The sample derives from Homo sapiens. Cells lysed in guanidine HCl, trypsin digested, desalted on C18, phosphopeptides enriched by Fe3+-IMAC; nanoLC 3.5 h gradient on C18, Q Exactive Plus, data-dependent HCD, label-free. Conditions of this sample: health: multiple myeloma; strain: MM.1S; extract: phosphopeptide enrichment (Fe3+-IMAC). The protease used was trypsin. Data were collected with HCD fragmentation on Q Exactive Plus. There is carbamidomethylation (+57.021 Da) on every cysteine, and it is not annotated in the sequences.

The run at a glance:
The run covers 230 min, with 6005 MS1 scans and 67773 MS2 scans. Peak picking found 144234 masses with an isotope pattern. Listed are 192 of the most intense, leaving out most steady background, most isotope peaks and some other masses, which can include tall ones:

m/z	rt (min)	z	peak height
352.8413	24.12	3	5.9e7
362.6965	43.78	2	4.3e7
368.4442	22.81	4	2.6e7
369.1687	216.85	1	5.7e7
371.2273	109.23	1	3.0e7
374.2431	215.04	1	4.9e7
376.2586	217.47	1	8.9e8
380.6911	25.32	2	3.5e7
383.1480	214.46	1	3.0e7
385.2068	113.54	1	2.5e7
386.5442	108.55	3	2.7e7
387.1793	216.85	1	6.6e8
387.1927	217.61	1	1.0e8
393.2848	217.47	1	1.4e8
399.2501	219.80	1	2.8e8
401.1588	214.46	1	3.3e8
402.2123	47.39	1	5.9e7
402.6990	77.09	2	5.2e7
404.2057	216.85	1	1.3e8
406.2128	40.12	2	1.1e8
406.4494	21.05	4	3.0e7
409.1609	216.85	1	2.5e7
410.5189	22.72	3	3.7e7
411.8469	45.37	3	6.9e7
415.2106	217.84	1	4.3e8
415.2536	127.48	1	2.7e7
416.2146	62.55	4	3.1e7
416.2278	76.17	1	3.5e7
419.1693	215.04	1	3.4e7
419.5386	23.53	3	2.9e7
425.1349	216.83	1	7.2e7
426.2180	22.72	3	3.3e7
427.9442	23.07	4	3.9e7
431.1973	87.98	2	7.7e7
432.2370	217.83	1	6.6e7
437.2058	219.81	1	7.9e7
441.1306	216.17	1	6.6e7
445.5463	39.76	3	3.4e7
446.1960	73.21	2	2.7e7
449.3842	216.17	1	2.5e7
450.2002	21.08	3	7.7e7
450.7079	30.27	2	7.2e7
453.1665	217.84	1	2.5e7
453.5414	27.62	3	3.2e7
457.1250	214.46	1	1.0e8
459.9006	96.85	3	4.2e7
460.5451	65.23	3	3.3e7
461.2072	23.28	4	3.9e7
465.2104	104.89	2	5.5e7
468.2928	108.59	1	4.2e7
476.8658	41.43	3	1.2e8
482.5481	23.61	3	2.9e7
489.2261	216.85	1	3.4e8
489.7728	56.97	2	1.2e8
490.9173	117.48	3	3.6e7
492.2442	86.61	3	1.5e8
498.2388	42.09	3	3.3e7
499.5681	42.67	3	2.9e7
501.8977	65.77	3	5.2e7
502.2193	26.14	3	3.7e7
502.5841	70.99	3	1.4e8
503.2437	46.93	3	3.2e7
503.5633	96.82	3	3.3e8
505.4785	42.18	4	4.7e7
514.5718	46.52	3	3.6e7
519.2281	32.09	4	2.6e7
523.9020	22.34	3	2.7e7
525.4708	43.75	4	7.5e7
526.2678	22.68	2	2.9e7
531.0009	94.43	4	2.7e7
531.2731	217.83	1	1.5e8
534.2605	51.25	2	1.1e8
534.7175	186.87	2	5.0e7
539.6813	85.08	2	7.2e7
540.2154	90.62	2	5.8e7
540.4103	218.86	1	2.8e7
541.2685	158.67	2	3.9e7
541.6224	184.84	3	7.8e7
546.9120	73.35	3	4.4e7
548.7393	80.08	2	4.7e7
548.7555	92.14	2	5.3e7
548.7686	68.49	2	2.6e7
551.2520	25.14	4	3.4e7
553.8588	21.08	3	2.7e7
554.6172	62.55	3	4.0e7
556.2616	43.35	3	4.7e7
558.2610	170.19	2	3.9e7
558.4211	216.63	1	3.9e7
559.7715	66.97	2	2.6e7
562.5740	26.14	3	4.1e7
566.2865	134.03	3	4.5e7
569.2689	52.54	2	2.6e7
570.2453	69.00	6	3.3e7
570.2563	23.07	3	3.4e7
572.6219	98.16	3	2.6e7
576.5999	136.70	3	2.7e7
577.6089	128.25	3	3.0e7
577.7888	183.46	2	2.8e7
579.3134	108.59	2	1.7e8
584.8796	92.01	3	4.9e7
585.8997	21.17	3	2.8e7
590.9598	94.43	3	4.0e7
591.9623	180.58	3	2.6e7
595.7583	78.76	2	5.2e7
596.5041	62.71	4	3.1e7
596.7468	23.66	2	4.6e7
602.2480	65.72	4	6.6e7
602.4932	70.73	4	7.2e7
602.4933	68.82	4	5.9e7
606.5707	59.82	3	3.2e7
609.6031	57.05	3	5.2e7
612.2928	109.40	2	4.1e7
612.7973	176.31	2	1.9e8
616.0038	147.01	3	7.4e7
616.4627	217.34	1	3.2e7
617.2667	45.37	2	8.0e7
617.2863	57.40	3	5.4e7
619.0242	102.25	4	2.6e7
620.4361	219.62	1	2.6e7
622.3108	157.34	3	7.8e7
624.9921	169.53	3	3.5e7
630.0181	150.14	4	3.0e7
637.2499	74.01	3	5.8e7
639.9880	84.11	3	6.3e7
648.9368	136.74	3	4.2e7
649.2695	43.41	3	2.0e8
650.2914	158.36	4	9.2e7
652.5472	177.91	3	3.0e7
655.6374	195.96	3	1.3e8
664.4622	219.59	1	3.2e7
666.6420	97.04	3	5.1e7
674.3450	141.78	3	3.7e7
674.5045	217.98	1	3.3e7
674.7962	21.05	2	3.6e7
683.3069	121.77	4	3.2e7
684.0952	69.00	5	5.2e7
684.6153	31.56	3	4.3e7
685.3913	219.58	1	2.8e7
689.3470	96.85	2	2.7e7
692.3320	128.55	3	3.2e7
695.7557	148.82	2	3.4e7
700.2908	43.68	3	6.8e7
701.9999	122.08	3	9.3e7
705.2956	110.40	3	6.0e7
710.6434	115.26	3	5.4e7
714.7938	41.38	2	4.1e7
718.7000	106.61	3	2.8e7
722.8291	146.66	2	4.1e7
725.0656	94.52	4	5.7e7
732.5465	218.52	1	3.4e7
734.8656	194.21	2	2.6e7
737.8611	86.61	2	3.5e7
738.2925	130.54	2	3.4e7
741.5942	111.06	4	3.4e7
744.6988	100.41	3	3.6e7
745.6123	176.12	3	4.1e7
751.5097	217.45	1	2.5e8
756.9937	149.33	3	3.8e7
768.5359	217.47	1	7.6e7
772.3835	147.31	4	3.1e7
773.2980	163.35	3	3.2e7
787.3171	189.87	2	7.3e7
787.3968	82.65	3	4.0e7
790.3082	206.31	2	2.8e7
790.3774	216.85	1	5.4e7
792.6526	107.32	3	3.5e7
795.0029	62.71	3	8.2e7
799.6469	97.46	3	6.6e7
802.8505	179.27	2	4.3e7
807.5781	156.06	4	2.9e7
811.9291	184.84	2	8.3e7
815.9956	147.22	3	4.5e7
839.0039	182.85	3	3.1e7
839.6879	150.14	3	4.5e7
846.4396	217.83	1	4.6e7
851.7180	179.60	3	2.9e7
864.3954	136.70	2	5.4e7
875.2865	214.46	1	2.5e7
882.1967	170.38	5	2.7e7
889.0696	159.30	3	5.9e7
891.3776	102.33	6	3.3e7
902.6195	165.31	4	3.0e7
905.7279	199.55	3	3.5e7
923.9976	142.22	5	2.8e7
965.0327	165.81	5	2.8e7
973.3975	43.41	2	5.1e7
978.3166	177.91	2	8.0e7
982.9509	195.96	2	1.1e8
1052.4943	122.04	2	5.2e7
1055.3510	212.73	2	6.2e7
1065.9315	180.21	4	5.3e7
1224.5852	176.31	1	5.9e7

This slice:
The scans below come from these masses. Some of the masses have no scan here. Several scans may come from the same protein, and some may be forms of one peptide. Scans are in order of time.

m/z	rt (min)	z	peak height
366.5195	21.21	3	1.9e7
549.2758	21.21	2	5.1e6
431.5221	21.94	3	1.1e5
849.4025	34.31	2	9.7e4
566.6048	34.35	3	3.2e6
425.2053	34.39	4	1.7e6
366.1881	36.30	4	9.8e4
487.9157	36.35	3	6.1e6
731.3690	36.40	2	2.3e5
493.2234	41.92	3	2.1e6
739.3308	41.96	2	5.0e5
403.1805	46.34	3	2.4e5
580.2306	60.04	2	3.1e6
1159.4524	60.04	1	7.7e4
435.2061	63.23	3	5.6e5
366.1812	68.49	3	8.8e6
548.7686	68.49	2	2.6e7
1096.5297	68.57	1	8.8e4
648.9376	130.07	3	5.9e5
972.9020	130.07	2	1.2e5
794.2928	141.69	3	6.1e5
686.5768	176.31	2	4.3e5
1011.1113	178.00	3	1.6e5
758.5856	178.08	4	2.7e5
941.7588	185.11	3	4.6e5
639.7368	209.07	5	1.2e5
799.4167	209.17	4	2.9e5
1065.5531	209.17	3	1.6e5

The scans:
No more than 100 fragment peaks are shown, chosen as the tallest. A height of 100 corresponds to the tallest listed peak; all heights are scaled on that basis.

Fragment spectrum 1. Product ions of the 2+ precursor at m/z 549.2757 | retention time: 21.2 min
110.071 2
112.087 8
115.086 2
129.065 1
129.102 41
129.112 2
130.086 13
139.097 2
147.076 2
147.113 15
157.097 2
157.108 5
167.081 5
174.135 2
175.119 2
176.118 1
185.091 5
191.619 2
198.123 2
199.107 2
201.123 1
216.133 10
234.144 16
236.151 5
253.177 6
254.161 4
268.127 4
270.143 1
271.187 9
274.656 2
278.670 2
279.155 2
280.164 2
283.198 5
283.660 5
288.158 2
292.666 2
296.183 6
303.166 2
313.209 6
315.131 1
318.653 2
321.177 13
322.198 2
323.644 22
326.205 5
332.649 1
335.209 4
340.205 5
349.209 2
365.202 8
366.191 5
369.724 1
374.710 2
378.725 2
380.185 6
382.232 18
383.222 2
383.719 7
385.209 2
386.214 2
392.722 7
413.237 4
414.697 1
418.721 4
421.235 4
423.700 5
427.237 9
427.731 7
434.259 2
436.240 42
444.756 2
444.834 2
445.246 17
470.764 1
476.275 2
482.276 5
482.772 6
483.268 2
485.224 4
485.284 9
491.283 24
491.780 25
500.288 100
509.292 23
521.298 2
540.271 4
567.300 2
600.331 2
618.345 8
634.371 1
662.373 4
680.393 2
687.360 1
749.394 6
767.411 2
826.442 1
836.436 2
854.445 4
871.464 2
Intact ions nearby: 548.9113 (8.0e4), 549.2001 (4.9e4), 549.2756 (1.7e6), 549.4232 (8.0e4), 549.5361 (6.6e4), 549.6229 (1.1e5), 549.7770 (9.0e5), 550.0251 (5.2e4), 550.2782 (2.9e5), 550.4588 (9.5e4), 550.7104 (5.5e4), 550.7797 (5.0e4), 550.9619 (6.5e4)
Marked peaks: y1 +K at 147.113, y2 +S at 234.144, y3 +S at 321.177, y4 +L at 434.259, y5 +S at 521.298, y6 +P at 618.345, b2 +RR at 313.209, b5^2 +S[Phospho]PS at 332.649, y1-H2O at 129.102, y1-NH3 at 130.086, y2-H2O at 216.133, y3-H2O at 303.166, y6-H2O at 600.331, y7-H3PO4 at 687.360, b2-NH3 at 296.183, b3-H3PO4 at 382.232, b5-H3PO4^2 at 283.660, b5-H2O^2 at 323.644, b6-H3PO4^2 at 340.205, b6-H2O^2 at 380.185, b7-H3PO4^2 at 383.719, b7-H2O^2 at 423.700, b8-H3PO4^2 at 427.237, a1 at 129.112, p-H3PO4^2 at 500.288, p-H2O^2 at 540.271, internal PS-CO at 157.097, internal PS-H2O at 167.081, internal PS at 185.091, internal SL at 201.123, internal PSLS at 385.209, Imm-R-NH3 at 112.087
Sequence: RRS[Phospho]PSLSSK - very strong

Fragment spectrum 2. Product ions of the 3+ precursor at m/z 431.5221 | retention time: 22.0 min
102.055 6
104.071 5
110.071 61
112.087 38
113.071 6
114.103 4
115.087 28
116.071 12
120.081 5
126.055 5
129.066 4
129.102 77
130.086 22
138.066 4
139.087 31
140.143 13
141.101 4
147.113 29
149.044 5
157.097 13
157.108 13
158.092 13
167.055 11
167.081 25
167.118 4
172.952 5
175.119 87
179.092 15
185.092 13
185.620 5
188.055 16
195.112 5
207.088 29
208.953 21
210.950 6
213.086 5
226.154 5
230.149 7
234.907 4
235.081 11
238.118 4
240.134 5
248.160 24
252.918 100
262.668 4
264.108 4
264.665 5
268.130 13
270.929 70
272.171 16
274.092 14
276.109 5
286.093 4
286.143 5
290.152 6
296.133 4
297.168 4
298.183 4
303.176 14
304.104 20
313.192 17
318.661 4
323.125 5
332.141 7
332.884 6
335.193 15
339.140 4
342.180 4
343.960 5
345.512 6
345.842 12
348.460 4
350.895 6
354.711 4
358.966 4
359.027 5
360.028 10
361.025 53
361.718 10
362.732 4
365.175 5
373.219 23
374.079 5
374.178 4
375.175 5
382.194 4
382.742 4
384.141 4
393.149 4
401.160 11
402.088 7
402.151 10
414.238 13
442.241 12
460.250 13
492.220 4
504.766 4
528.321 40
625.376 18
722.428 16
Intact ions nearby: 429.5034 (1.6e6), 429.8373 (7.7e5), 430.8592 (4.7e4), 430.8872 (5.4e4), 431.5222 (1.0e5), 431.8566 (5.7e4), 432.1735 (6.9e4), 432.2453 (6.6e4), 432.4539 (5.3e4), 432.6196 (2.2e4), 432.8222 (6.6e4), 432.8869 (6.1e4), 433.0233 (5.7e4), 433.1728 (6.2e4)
Marked peaks: y1 +R at 175.119, y2 +Q at 303.176, y4 +PK at 528.321, y4^2 at 264.665, y5 +P at 625.376, y5^2 at 313.192, y6 +P at 722.428, y6^2 at 361.718, y1-H2O at 157.108, y1-NH3 at 158.092, Imm-H at 110.071, Imm-R-NH3 at 112.087
Sequence: VS[Phospho]HS[Phospho]PPPKQR - strong

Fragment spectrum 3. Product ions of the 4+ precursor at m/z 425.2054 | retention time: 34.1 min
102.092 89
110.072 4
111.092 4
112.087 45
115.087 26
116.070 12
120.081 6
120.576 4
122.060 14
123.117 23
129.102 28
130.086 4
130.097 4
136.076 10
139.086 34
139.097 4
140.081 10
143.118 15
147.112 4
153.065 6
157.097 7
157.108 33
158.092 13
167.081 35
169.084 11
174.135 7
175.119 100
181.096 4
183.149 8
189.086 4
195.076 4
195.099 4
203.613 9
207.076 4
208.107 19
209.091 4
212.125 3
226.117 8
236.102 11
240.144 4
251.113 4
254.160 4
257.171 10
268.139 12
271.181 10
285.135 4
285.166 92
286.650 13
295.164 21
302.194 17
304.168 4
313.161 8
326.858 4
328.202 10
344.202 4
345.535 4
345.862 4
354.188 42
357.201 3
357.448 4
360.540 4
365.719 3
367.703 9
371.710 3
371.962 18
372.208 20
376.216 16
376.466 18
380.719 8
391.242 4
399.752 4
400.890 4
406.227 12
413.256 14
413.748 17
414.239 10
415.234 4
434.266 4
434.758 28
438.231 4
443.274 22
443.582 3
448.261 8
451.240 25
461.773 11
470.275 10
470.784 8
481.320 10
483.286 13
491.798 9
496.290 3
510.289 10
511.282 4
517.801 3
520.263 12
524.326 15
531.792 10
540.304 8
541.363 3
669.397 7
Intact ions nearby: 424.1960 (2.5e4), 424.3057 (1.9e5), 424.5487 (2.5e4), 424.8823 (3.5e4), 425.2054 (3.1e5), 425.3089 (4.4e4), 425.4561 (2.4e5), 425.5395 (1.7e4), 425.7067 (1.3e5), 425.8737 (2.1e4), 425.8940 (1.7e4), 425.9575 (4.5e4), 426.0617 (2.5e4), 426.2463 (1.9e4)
Marked peaks: y1 +R at 175.119, y4 +PIR at 541.363, y4^2 at 271.181, y6^2 +TR at 399.752, y7^2 +S at 443.274, y8^2 +P at 491.798, y8^3 at 328.202, b2 +RQ at 285.166, y1-H2O at 157.108, y1-NH3 at 158.092, y4-NH3 at 524.326, y6-NH3^2 at 391.242, y7-H2O^2 at 434.266, y7-NH3^2 at 434.758, y8-NH3^2 at 483.286, b2-NH3 at 268.139, b3-H3PO4 at 354.188, b4-H3PO4 at 451.240, a2 at 257.171, Imm-R-NH3 at 112.087
Sequence: RQS[Phospho]PS[Phospho]PSTRPIRR - strong

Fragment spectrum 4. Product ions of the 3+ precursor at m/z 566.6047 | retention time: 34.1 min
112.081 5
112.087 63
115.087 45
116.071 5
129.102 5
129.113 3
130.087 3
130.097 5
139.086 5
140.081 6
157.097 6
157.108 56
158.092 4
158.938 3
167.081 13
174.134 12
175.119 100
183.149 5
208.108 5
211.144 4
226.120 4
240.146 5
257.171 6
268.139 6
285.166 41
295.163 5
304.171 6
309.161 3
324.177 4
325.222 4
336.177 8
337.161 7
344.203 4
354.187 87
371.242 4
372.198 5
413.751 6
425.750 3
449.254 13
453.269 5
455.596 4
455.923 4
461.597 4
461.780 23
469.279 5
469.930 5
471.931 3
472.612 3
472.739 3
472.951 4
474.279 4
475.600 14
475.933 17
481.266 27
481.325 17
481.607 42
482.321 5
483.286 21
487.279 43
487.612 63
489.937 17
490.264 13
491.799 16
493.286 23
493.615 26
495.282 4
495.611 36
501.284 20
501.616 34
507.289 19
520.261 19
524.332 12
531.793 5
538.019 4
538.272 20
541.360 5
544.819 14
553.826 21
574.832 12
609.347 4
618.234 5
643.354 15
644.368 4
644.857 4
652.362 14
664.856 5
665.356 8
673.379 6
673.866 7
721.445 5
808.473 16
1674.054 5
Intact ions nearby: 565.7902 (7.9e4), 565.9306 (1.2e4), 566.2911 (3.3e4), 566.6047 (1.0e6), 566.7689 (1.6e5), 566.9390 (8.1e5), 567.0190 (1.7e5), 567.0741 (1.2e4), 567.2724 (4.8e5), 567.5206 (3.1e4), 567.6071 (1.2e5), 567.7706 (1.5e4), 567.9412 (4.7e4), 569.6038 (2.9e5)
Same neutral mass as scan 3, in a different charge state and at about the same time. Recurring here: that scan's b2, y1, y4 and y8^2.
Marked peaks: y1 +R at 175.119, y4 +PIR at 541.360, y8^2 at 491.799, b2 +RQ at 285.166, y1-H2O at 157.108, y1-NH3 at 158.092, y4-NH3 at 524.332, y8-NH3^2 at 483.286, y10-H3PO4^2 at 574.832, b2-NH3 at 268.139, b3-H3PO4 at 354.187, b4-H3PO4^2 at 226.120, b5-H3PO4 at 618.234, a1 at 129.113, a2 at 257.171, Imm-R-NH3 at 112.087
Sequence: RQS[Phospho]PS[Phospho]PSTRPIRR - moderate / RQS[Phospho]PSPS[Phospho]TRPIRR - very weak

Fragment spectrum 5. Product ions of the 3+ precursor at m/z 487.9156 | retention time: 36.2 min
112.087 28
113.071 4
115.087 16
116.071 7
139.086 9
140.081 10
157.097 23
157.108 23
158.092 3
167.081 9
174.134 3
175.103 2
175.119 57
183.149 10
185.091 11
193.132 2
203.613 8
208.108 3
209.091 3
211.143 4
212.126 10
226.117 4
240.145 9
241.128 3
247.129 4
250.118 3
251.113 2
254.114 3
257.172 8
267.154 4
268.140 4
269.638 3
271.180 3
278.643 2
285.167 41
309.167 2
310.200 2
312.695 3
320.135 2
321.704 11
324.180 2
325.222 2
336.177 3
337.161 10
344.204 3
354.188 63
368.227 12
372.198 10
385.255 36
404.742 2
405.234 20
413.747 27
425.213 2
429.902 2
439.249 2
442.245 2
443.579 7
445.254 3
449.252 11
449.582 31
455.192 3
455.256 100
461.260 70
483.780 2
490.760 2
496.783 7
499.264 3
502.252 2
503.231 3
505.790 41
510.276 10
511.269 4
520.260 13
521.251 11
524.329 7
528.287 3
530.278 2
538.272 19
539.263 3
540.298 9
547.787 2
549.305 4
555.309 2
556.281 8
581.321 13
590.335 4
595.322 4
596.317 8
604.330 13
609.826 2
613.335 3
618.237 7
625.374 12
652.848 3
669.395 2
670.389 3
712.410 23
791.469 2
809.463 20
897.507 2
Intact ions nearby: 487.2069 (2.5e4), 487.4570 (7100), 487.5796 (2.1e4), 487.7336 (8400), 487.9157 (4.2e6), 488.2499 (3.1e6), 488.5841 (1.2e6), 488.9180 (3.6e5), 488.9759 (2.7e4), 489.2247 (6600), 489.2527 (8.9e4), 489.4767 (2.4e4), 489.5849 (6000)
Marked peaks: y1 +R at 175.119, y3 +PI at 385.255, y3^2 at 193.132, y4^2 +R at 271.180, y5^2 +T at 321.704, y7^2 +PS at 413.747, y9^2 +PS at 505.790, b2 +RQ at 285.167, y1-H2O at 157.108, y1-NH3 at 158.092, y3-NH3 at 368.227, y4-NH3 at 524.329, y5-NH3 at 625.374, y6-NH3 at 712.410, y7-NH3 at 809.463, y7-H2O^2 at 404.742, y7-NH3^2 at 405.234, y9-H2O^2 at 496.783, y10-H3PO4^2 at 540.298, y11-H3PO4^2 at 604.330, b2-H2O at 267.154, b2-NH3 at 268.140, b3-H3PO4 at 354.188, b5-H3PO4 at 538.272, b5-H2O at 618.237, b5-H3PO4^2 at 269.638, b11-H3PO4^2 at 595.322, a2 at 257.172, p-H3PO4^3 at 455.256, internal PS-CO at 157.097, internal PS-H2O at 167.081, internal PI-CO at 183.149, internal PS at 185.091, internal PI at 211.143, Imm-R-NH3 at 112.087
Sequence: RQS[Phospho]PSPSTRPIR - strong / RQSPS[Phospho]PSTRPIR - very weak

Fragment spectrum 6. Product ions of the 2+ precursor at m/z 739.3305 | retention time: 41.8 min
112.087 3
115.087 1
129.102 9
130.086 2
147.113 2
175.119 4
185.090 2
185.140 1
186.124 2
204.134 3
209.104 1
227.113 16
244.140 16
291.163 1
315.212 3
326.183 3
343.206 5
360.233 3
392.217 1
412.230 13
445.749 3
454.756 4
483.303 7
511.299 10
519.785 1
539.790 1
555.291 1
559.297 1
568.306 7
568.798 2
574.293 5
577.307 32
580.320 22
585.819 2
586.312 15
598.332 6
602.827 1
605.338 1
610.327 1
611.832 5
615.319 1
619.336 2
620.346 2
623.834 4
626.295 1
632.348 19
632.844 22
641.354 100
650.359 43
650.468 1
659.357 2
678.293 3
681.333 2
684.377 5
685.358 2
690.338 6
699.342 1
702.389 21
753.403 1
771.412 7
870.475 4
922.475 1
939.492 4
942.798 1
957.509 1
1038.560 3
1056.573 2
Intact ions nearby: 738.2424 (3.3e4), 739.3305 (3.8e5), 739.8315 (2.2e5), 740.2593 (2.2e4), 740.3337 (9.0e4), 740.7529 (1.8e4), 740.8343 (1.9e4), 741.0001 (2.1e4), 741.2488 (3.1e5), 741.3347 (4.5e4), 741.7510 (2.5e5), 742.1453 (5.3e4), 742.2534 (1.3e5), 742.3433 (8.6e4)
Marked peaks: y1 +K at 147.113, y2 +G at 204.134, y3 +S at 291.163, y4 +T at 392.217, y6 +GR at 605.338, y7 +P at 702.389, b2 +SR at 244.140, b3 +V at 343.206, y1-H2O at 129.102, y1-NH3 at 130.086, y2-H2O at 186.124, y7-H2O at 684.377, y7-NH3 at 685.358, y8-H3PO4 at 771.412, y9-H3PO4 at 870.475, b2-NH3 at 227.113, b3-NH3 at 326.183, b4-H3PO4 at 412.230, b5-H3PO4 at 511.299, b6-H3PO4 at 678.293, a3 at 315.212, p-H3PO4^2 at 690.338, Imm-R-NH3 at 112.087
Sequence: SRVS[Phospho]VS[Phospho]PGRTSGK - strong

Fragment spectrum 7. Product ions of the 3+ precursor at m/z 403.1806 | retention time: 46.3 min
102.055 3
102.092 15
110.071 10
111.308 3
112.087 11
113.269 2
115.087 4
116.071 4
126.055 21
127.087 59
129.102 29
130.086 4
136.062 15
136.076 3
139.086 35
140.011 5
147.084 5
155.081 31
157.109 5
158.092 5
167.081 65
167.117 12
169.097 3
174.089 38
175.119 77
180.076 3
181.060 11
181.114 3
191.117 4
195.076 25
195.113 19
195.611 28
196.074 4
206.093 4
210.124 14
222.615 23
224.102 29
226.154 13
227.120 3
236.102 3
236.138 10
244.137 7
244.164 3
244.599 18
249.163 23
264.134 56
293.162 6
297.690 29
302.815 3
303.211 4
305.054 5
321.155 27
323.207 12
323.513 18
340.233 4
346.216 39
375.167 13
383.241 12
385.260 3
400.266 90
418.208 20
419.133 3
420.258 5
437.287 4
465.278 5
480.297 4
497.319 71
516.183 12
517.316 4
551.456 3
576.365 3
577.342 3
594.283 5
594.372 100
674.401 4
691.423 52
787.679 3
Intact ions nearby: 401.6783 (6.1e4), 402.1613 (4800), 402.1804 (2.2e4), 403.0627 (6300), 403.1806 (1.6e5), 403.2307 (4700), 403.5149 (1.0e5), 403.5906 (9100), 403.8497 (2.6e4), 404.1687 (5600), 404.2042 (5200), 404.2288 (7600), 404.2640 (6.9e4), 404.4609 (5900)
Marked peaks: y1 +R at 175.119, y2 +K at 303.211, y3 +P at 400.266, y4 +P at 497.319, y4^2 at 249.163, y5 +P at 594.372, y5^2 at 297.690, y6 +P at 691.423, y6^2 at 346.216, y1-H2O at 157.109, y1-NH3 at 158.092, y3-NH3 at 383.241, y4-NH3 at 480.297, y5-NH3 at 577.342, y6-NH3 at 674.401, b2-H3PO4 at 155.081, b4-H3PO4 at 419.133, b5-H3PO4 at 516.183, internal PP-CO at 167.117, internal PP at 195.113, internal PK at 226.154, internal PPK at 323.207, internal PPPK at 420.258, internal PPPPK at 517.316, Imm-R-NH3 at 112.087
Sequence: T[Phospho]AS[Phospho]PPPPPKR - very strong

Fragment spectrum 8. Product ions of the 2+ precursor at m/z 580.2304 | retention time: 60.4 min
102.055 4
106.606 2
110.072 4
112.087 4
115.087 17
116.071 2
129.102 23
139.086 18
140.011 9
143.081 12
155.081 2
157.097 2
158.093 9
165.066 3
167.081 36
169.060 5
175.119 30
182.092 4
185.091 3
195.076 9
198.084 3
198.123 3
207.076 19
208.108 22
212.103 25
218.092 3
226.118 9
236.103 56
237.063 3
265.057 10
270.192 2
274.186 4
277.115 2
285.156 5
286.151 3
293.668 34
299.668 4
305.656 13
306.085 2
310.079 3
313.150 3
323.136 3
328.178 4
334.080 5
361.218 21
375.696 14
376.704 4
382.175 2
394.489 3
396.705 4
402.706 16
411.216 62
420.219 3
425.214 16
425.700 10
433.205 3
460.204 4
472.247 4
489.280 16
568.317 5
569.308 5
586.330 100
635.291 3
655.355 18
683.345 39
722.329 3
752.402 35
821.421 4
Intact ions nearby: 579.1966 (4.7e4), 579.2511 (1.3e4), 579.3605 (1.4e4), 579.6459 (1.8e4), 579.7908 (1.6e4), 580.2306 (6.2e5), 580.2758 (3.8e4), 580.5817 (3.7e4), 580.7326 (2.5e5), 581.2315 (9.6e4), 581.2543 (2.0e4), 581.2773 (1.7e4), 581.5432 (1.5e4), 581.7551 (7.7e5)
Marked peaks: y1 +R at 175.119, y2 +V at 274.186, y3 +S at 361.218, y4 +Q at 489.280, y5 +P at 586.330, y5^2 at 293.668, b2 +AA at 143.081, b3 +S[Phospho] at 310.079, y1-NH3 at 158.093, y4-NH3 at 472.247, y5-H2O at 568.317, y5-NH3 at 569.308, y5-NH3^2 at 285.156, y6-H3PO4 at 655.355, y6-H3PO4^2 at 328.178, y7-H3PO4 at 752.402, y7-H3PO4^2 at 376.704, y8-H3PO4^2 at 460.204, b3-H3PO4 at 212.103, a2 at 115.087, internal PQ-CO at 198.123, internal PQ at 226.118, internal S[Phospho]P-CO at 237.063, internal S[Phospho]P at 265.057, internal PQS at 313.150, Imm-R-NH3 at 112.087
Sequence: AAS[Phospho]PS[Phospho]PQSVR - very strong

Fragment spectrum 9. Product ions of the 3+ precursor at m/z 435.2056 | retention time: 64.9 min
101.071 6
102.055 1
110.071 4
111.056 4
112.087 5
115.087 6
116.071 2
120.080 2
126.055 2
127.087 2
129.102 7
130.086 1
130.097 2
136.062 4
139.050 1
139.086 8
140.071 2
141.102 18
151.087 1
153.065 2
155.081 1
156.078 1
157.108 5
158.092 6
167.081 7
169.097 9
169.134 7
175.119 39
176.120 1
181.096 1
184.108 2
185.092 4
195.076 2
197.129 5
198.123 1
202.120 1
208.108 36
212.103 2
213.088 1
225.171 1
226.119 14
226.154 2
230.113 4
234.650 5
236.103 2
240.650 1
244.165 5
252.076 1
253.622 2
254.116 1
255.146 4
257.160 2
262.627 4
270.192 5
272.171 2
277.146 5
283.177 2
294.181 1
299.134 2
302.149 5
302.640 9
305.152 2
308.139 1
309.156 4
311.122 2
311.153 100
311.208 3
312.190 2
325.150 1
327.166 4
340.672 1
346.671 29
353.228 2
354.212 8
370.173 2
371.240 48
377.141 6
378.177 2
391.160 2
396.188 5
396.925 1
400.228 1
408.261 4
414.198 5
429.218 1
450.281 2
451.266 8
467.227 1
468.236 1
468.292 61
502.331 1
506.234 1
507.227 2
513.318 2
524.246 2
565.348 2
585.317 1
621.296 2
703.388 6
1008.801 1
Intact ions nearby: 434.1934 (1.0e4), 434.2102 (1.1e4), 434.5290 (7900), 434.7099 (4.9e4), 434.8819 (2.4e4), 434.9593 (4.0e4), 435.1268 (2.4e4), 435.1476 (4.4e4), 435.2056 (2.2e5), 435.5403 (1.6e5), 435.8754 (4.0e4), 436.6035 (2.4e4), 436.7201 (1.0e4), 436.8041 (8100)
Marked peaks: y1 +R at 175.119, y3 +PV at 371.240, y4 +P at 468.292, y4^2 at 234.650, y5 +P at 565.348, y5^2 at 283.177, b2 +AP at 169.097, y1-H2O at 157.108, y1-NH3 at 158.092, y2-NH3 at 257.160, y3-H2O at 353.228, y3-NH3 at 354.212, y4-H2O at 450.281, y4-NH3 at 451.266, b2-H2O at 151.087, b5-H3PO4 at 467.227, a2 at 141.102, internal PPV at 294.181, internal PQT-H2O at 309.156, internal PQT at 327.166, Imm-Q at 101.071, Imm-R-NH3 at 112.087
Sequence: APQTS[Phospho]SSPPPVR - very weak / APQT[Phospho]SSSPPPVR - very weak / APQTSS[Phospho]SPPPVR - very weak / APQTSSS[Phospho]PPPVR - very weak

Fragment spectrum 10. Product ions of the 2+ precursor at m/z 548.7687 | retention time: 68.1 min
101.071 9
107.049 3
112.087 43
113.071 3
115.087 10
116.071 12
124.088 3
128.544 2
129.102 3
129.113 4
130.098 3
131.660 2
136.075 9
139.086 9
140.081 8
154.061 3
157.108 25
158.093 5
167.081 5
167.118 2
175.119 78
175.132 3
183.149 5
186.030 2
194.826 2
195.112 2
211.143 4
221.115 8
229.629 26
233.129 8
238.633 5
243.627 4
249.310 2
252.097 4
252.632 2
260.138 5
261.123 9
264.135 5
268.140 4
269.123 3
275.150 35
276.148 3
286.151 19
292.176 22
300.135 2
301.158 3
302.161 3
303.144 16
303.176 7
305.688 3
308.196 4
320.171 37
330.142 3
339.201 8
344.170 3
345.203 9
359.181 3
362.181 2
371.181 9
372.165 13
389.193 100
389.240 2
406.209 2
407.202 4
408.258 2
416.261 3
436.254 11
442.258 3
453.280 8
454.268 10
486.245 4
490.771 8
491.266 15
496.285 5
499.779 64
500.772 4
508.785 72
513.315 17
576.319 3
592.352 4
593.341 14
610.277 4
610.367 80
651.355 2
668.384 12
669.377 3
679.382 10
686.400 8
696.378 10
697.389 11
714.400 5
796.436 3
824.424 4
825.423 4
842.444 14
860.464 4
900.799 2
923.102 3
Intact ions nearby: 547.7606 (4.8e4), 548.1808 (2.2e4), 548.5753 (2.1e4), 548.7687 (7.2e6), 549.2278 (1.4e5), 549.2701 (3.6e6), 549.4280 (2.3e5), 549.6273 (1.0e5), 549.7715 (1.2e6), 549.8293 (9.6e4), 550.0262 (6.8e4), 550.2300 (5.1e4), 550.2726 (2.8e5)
Marked peaks: y1 +R at 175.119, y2 +Q at 303.176, y3 +I at 416.261, y4 +P at 513.315, y5 +P at 610.367, y5^2 at 305.688, b2 +RY at 320.171, y1-H2O at 157.108, y1-NH3 at 158.093, y2-NH3 at 286.151, y4-NH3 at 496.285, y5-NH3 at 593.341, y6-H3PO4 at 679.382, y7-H3PO4 at 842.444, b2-H2O at 302.161, b2-NH3 at 303.144, b4-H3PO4 at 486.245, b4-H3PO4^2 at 243.627, b6-H3PO4 at 696.378, a1 at 129.113, a2 at 292.176, p-H3PO4^2 at 499.779, internal PP-CO at 167.118, internal PI-CO at 183.149, internal PP at 195.112, internal PI at 211.143, internal PPI at 308.196, internal PIQ at 339.201, internal PPIQ at 436.254, Imm-Q at 101.071, Imm-R-NH3 at 112.087, Imm-Y at 136.075
Sequence: RYS[Phospho]PPIQR - very strong

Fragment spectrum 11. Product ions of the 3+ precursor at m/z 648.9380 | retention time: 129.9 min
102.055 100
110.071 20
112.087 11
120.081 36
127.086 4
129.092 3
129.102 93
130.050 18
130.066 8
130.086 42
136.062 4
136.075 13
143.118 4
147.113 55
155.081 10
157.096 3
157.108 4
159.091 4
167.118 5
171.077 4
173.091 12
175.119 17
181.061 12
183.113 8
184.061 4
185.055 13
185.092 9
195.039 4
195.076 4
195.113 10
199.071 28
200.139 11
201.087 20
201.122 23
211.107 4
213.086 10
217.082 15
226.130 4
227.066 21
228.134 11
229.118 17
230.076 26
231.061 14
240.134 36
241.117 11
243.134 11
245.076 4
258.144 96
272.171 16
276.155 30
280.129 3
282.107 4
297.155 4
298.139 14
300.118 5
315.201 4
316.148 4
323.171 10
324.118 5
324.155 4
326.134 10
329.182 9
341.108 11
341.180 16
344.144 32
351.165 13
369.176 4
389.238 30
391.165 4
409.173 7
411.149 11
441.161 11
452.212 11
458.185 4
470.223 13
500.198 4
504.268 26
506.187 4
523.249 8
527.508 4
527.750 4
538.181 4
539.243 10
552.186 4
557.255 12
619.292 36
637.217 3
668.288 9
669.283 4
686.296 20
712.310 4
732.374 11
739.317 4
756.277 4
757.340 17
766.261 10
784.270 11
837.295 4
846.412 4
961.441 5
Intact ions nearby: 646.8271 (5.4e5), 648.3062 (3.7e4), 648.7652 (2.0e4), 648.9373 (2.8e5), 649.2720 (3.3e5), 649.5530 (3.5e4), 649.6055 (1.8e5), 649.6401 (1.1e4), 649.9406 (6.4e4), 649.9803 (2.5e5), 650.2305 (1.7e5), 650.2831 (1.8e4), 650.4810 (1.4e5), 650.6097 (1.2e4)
Marked peaks: y1 +K at 147.113, y2 +E at 276.155, y3 +L at 389.238, y4 +D at 504.268, y5 +D at 619.292, y6 +L at 732.374, y7 +N at 846.412, y8 +D at 961.441, b2 +KE at 258.144, b6 at 784.270, y1-H2O at 129.102, y1-NH3 at 130.086, y2-NH3^2 at 130.066, b2-H2O at 240.134, b2-NH3 at 241.117, b3-H3PO4 at 341.180, b4-H3PO4 at 470.223, b5-H3PO4 at 557.255, b5-H2O at 637.217, b6-H3PO4 at 686.296, b6-H2O at 766.261, b7-H3PO4 at 757.340, b7-H2O at 837.295, a6 at 756.277, internal LDD at 344.144, internal DNLD at 458.185, Imm-E at 102.055
Sequence: KET[Phospho]ESEAEDNLDDLEK - strong / KETES[Phospho]EAEDNLDDLEK - very weak

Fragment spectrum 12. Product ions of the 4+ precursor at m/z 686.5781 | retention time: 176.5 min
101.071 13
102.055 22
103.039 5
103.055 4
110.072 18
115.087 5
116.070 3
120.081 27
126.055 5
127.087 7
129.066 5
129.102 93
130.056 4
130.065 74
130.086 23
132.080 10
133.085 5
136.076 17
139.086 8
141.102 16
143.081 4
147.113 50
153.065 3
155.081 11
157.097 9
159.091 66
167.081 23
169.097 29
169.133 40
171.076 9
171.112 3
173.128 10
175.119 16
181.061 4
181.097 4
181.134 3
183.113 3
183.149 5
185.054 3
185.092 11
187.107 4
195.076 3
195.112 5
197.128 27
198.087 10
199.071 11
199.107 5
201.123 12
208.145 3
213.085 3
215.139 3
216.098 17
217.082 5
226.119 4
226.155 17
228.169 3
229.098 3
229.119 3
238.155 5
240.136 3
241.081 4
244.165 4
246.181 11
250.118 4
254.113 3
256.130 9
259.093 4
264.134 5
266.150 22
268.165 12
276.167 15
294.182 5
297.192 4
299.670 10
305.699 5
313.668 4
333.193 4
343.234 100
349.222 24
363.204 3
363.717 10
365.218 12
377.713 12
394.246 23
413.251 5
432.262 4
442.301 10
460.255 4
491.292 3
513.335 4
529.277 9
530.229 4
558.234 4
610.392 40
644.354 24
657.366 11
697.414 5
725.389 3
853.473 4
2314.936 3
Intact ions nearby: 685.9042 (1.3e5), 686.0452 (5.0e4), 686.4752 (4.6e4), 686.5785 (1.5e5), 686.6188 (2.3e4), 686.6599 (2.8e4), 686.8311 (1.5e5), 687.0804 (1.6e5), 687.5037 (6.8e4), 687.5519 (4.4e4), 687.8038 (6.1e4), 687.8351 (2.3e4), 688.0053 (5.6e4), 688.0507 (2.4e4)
Marked peaks: y1 +K at 147.113, y2 +V at 246.181, y3 +P at 343.234, y4 +V at 442.301, y5 +A at 513.335, y6 +P at 610.392, y6^2 at 305.699, y7 +S at 697.414, b2 +KP at 226.155, b4 +PA at 394.246, b5 +P at 491.292, y1-H2O at 129.102, y1-NH3 at 130.086, y2-H2O at 228.169, b2-H2O at 208.145, b7-H3PO4 at 657.366, b8-H3PO4^2 at 377.713, internal SPA at 256.130, internal PPA at 266.150, internal PAV at 268.165, internal PPAP at 363.204, internal PAVP at 365.218, internal PPAPP at 460.255, internal PPS[Phospho]PV at 558.234, Imm-Q at 101.071, Imm-W at 159.091
Sequence: KPPAPPS[Phospho]PVQSQS[Phospho]PSTNWSPAVPVK - weak / KPPAPPS[Phospho]PVQS[Phospho]QSPSTNWSPAVPVK - very weak / KPPAPPS[Phospho]PVQSQSPS[Phospho]TNWSPAVPVK - very weak / KPPAPPS[Phospho]PVQSQSPST[Phospho]NWSPAVPVK - very weak

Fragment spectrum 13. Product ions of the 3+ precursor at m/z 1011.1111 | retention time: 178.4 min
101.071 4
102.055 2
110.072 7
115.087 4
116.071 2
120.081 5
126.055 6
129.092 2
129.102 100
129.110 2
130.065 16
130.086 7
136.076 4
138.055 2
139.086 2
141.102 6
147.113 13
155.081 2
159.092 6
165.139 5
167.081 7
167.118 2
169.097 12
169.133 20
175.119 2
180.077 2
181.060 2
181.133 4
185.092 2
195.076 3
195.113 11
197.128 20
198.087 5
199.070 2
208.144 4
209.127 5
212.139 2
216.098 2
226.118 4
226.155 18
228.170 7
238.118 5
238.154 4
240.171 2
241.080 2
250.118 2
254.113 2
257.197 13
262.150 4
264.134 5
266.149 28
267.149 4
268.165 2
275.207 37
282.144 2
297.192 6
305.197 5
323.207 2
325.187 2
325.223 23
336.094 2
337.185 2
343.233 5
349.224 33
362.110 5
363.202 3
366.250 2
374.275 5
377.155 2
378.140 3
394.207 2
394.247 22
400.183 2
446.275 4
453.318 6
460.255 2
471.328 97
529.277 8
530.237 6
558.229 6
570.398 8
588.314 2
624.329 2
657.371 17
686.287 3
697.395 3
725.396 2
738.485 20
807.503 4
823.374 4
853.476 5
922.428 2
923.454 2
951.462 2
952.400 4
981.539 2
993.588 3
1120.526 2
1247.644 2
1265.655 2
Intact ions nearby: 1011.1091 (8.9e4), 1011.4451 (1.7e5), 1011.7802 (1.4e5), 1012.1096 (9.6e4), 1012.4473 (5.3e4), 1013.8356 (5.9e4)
Marked peaks: y1 +K at 147.113, y2 +K at 275.207, y3 +V at 374.275, y4 +P at 471.328, y5 +V at 570.398, y7 +PA at 738.485, b2 +KP at 226.155, b3 +P at 323.207, b4 +A at 394.247, b9 at 951.462, y1-H2O at 129.102, y1-NH3 at 130.086, y2-H2O at 257.197, y4-H2O at 453.318, y8-H3PO4 at 807.503, y9-H3PO4 at 993.588, b2-H2O at 208.144, b2-NH3 at 209.127, b3-H2O at 305.197, b7-H3PO4 at 657.371, a4 at 366.250, internal PPA at 266.149, internal PAV at 268.165, internal PVQ at 325.187, internal PVK at 325.223, internal S[Phospho]PA at 336.094, internal PPS[Phospho] at 362.110, internal PPAP at 363.202, internal PPAPP at 460.255, internal PPS[Phospho]PV at 558.229, internal PPS[Phospho]PVQ at 686.287, Imm-Q at 101.071, Imm-W at 159.092
Sequence: KPPAPPS[Phospho]PVQSQS[Phospho]PS[Phospho]TNWS[Phospho]PAVPVKK - very weak / KPPAPPS[Phospho]PVQS[Phospho]QS[Phospho]PSTNWS[Phospho]PAVPVKK - very weak / KPPAPPS[Phospho]PVQSQS[Phospho]PST[Phospho]NWS[Phospho]PAVPVKK - very weak / KPPAPPS[Phospho]PVQS[Phospho]QSPS[Phospho]TNWS[Phospho]PAVPVKK - very weak

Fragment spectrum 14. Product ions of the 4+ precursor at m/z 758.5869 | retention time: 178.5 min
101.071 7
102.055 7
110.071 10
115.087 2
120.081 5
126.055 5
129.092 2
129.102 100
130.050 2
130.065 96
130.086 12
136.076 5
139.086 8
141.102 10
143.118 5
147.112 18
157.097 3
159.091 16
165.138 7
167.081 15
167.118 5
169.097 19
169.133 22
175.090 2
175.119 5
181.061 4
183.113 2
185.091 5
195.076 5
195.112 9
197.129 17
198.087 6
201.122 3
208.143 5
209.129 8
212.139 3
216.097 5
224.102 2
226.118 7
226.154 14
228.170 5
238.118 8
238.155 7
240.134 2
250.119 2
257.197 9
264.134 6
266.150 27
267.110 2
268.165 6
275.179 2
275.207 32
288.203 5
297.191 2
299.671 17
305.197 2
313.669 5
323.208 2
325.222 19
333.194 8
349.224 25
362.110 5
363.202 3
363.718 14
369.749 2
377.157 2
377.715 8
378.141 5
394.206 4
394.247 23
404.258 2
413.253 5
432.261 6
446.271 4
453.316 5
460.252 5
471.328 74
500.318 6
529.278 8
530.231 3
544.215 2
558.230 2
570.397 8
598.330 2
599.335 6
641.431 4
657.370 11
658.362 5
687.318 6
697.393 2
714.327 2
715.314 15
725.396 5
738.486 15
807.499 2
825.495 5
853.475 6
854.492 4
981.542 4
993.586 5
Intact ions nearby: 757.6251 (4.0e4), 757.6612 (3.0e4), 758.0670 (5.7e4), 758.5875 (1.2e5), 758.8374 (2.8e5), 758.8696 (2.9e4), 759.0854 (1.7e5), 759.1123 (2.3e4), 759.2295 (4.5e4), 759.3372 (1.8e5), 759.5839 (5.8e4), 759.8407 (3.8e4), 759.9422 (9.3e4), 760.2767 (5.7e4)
Marked peaks: y1 +K at 147.112, y2 +K at 275.207, y4 +PV at 471.328, y5 +V at 570.397, y6 +A at 641.431, y7 +P at 738.486, y7^2 at 369.749, b2 +KP at 226.154, b3 +P at 323.208, b4 +A at 394.247, y1-H2O at 129.102, y1-NH3 at 130.086, y2-H2O at 257.197, y4-H2O at 453.316, y8-H3PO4 at 807.499, y8-H3PO4^2 at 404.258, y9-H3PO4 at 993.586, b2-H2O at 208.143, b2-NH3 at 209.129, b3-H2O at 305.197, b7-H3PO4 at 657.370, b8-H3PO4^2 at 377.715, b10-H3PO4 at 981.542, internal PPA at 266.150, internal PAV at 268.165, internal PVK at 325.222, internal PPS[Phospho] at 362.110, internal PPAP at 363.202, internal PPAPP at 460.252, internal PPS[Phospho]PV at 558.230, Imm-Q at 101.071, Imm-W at 159.091
Sequence: KPPAPPS[Phospho]PVQS[Phospho]QS[Phospho]PSTNWS[Phospho]PAVPVKK - very weak / KPPAPPS[Phospho]PVQSQS[Phospho]PS[Phospho]TNWS[Phospho]PAVPVKK - very weak / KPPAPPS[Phospho]PVQSQS[Phospho]PST[Phospho]NWS[Phospho]PAVPVKK - very weak / KPPAPPS[Phospho]PVQS[Phospho]QSPS[Phospho]TNWS[Phospho]PAVPVKK - very weak

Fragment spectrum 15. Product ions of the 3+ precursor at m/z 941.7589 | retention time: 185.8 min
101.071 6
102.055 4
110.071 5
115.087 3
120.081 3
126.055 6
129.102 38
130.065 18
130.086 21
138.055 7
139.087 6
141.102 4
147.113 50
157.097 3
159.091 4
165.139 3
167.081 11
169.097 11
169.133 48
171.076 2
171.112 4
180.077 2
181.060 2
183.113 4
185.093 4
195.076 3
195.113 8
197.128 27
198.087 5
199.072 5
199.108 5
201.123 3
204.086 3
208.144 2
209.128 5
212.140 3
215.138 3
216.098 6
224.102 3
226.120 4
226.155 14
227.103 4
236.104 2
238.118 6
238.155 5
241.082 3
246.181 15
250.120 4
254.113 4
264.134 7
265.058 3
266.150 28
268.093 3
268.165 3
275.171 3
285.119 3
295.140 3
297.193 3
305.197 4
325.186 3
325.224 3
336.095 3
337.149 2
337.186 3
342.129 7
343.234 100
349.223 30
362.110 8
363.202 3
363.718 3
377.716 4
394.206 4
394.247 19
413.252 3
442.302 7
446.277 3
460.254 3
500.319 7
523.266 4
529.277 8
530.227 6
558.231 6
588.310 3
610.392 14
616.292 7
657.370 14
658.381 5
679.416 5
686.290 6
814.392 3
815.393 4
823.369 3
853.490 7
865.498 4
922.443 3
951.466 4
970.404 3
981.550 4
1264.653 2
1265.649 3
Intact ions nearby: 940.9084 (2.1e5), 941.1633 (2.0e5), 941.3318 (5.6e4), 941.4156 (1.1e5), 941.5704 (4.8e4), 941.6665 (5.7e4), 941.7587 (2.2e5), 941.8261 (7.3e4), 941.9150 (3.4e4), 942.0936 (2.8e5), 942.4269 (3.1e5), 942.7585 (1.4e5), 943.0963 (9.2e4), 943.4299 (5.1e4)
Marked peaks: y1 +K at 147.113, y2 +V at 246.181, y3 +P at 343.234, y4 +V at 442.302, y6 +PA at 610.392, b2 +KP at 226.155, b4 +PA at 394.247, b9 at 951.466, y1-H2O at 129.102, y1-NH3 at 130.086, y3-H2O at 325.224, y7-H3PO4 at 679.416, y8-H3PO4 at 865.498, b2-H2O at 208.144, b2-NH3 at 209.128, b3-H2O at 305.197, b7-H3PO4 at 657.370, b8-H3PO4^2 at 377.716, b9-H3PO4 at 853.490, b10-H3PO4 at 981.550, internal PPA at 266.150, internal PAV at 268.165, internal PVQ at 325.186, internal S[Phospho]PA at 336.095, internal PPS[Phospho] at 362.110, internal PPAP at 363.202, internal PPAPP at 460.254, internal PPS[Phospho]PV at 558.231, internal PPS[Phospho]PVQ at 686.290, Imm-Q at 101.071, Imm-W at 159.091
Sequence: KPPAPPS[Phospho]PVQSQS[Phospho]PSTNWS[Phospho]PAVPVK - moderate / KPPAPPS[Phospho]PVQS[Phospho]QSPSTNWS[Phospho]PAVPVK - very weak

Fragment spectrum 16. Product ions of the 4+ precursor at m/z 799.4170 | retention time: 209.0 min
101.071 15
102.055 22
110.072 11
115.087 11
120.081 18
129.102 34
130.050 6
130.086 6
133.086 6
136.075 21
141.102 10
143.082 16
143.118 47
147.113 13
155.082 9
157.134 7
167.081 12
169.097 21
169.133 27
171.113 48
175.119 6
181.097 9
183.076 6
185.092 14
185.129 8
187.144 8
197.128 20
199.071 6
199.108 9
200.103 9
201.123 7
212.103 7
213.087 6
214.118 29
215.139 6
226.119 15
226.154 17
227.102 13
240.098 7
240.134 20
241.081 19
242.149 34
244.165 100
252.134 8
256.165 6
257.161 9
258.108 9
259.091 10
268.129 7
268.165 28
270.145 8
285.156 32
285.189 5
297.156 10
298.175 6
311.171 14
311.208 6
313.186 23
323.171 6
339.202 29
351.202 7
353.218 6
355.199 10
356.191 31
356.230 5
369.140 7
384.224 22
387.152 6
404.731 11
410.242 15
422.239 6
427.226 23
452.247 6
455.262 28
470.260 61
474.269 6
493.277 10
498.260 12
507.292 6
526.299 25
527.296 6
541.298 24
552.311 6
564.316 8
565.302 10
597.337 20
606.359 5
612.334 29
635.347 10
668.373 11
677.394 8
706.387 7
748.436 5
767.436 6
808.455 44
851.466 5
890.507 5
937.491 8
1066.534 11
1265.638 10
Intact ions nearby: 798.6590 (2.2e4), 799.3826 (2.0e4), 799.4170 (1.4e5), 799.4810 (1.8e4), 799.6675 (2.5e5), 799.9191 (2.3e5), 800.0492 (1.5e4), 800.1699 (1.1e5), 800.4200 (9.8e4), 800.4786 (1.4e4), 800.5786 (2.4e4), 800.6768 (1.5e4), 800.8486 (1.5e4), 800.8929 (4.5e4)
Marked peaks: y1 +K at 147.113, y2 +P at 244.165, y4 +PE at 470.260, y5 +A at 541.298, y6 +A at 612.334, y8 +PV at 808.455, y8^2 at 404.731, y9 +E at 937.491, y10 +E at 1066.534, y12 +AQ at 1265.638, b2 +AV at 171.113, b3 +A at 242.149, b4 +A at 313.186, b5 +A at 384.224, b6 +A at 455.262, b7 +A at 526.299, b8 +A at 597.337, b9 +A at 668.373, b10 +V at 767.436, y1-H2O at 129.102, y1-NH3 at 130.086, y2-H2O at 226.154, y3-H2O at 355.199, y4-H2O at 452.247, a2 at 143.118, a5 at 356.230, internal AA-CO at 115.087, internal PA-CO at 141.102, internal AA at 143.082, internal AI-CO at 157.134, internal PA at 169.097, internal PV-CO at 169.133, internal AI at 185.129, internal TL-CO at 187.144, internal PV at 197.128, internal EP-CO at 199.108, internal AQ at 200.103, internal AAA at 214.118, internal TL at 215.139, internal EP at 227.102, internal QE-H2O at 240.098, internal PAA at 240.134, internal EE-H2O at 241.081, internal AAI at 256.165, internal QE at 258.108, internal EE at 259.091, internal PVA at 268.165, internal AAAA at 285.156, internal PVAA at 339.202, internal PAAI at 353.218, internal QEE-H2O at 369.140, internal QEE at 387.152, Imm-Q at 101.071, Imm-E at 102.055
Sequence: AVAAAAAAAVT[Phospho]PAAIAAATTTLAQEEPVAAPEPK - strong / AVAAAAAAAVTPAAIAAAT[Phospho]TTLAQEEPVAAPEPK - very weak

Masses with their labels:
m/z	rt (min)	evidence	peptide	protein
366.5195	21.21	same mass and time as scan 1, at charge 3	RRS[Phospho]PSLSSK	SRRM1
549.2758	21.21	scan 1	RRS[Phospho]PSLSSK	SRRM1
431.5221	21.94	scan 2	VS[Phospho]HS[Phospho]PPPKQR	SRRM1
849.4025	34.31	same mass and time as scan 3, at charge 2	RQS[Phospho]PS[Phospho]PSTRPIRR	SRRM1
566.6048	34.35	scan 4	RQS[Phospho]PS[Phospho]PSTRPIRR (site uncertain)	SRRM1
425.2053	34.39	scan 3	RQS[Phospho]PS[Phospho]PSTRPIRR	SRRM1
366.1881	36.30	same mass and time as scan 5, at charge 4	RQS[Phospho]PSPSTRPIR (site uncertain)	SRRM1
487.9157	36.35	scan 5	RQS[Phospho]PSPSTRPIR (site uncertain)	SRRM1
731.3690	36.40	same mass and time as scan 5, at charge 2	RQS[Phospho]PSPSTRPIR (site uncertain)	SRRM1
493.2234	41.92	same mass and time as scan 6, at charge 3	SRVS[Phospho]VS[Phospho]PGRTSGK	SRRM1
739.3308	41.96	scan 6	SRVS[Phospho]VS[Phospho]PGRTSGK	SRRM1
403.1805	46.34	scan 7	T[Phospho]AS[Phospho]PPPPPKR	SRRM1
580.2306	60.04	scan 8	AAS[Phospho]PS[Phospho]PQSVR	SRRM1
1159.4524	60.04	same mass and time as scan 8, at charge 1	AAS[Phospho]PS[Phospho]PQSVR	SRRM1
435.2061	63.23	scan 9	APQTS[Phospho]SSPPPVR (site uncertain)	SRRM1
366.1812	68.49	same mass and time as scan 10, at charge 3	RYS[Phospho]PPIQR	SRRM1
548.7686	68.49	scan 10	RYS[Phospho]PPIQR	SRRM1
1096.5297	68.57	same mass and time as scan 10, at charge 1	RYS[Phospho]PPIQR	SRRM1
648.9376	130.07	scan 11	KET[Phospho]ESEAEDNLDDLEK (site uncertain)	SRRM1
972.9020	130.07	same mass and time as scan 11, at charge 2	KET[Phospho]ESEAEDNLDDLEK (site uncertain)	SRRM1
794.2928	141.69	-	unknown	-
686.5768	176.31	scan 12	KPPAPPS[Phospho]PVQSQS[Phospho]PSTNWSPAVPVK (site uncertain)	SRRM1
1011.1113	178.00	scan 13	KPPAPPS[Phospho]PVQSQS[Phospho]PS[Phospho]TNWS[Phospho]PAVPVKK (site uncertain)	SRRM1
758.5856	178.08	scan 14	KPPAPPS[Phospho]PVQS[Phospho]QS[Phospho]PSTNWS[Phospho]PAVPVKK (site uncertain)	SRRM1
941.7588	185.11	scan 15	KPPAPPS[Phospho]PVQSQS[Phospho]PSTNWS[Phospho]PAVPVK (site uncertain)	SRRM1
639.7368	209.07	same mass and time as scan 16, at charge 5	AVAAAAAAAVT[Phospho]PAAIAAATTTLAQEEPVAAPEPK (site uncertain)	SRRM1
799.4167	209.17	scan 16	AVAAAAAAAVT[Phospho]PAAIAAATTTLAQEEPVAAPEPK (site uncertain)	SRRM1
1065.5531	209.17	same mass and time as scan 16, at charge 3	AVAAAAAAAVT[Phospho]PAAIAAATTTLAQEEPVAAPEPK (site uncertain)	SRRM1

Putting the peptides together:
- Scans 1, 2, 3, 4, 5, 6, 7, 8, 9, 10, 11, 12, 13, 14, 15 and 16: 13 peptides of Serine/arginine repetitive matrix protein 1 (SRRM1, Q8IYB3). These scans cover residues 426-438, 595-602, 614-623, 635-644, 651-659, 690-701, 711-723, 736-745, 763-788 and 836-885 of its 904 residues.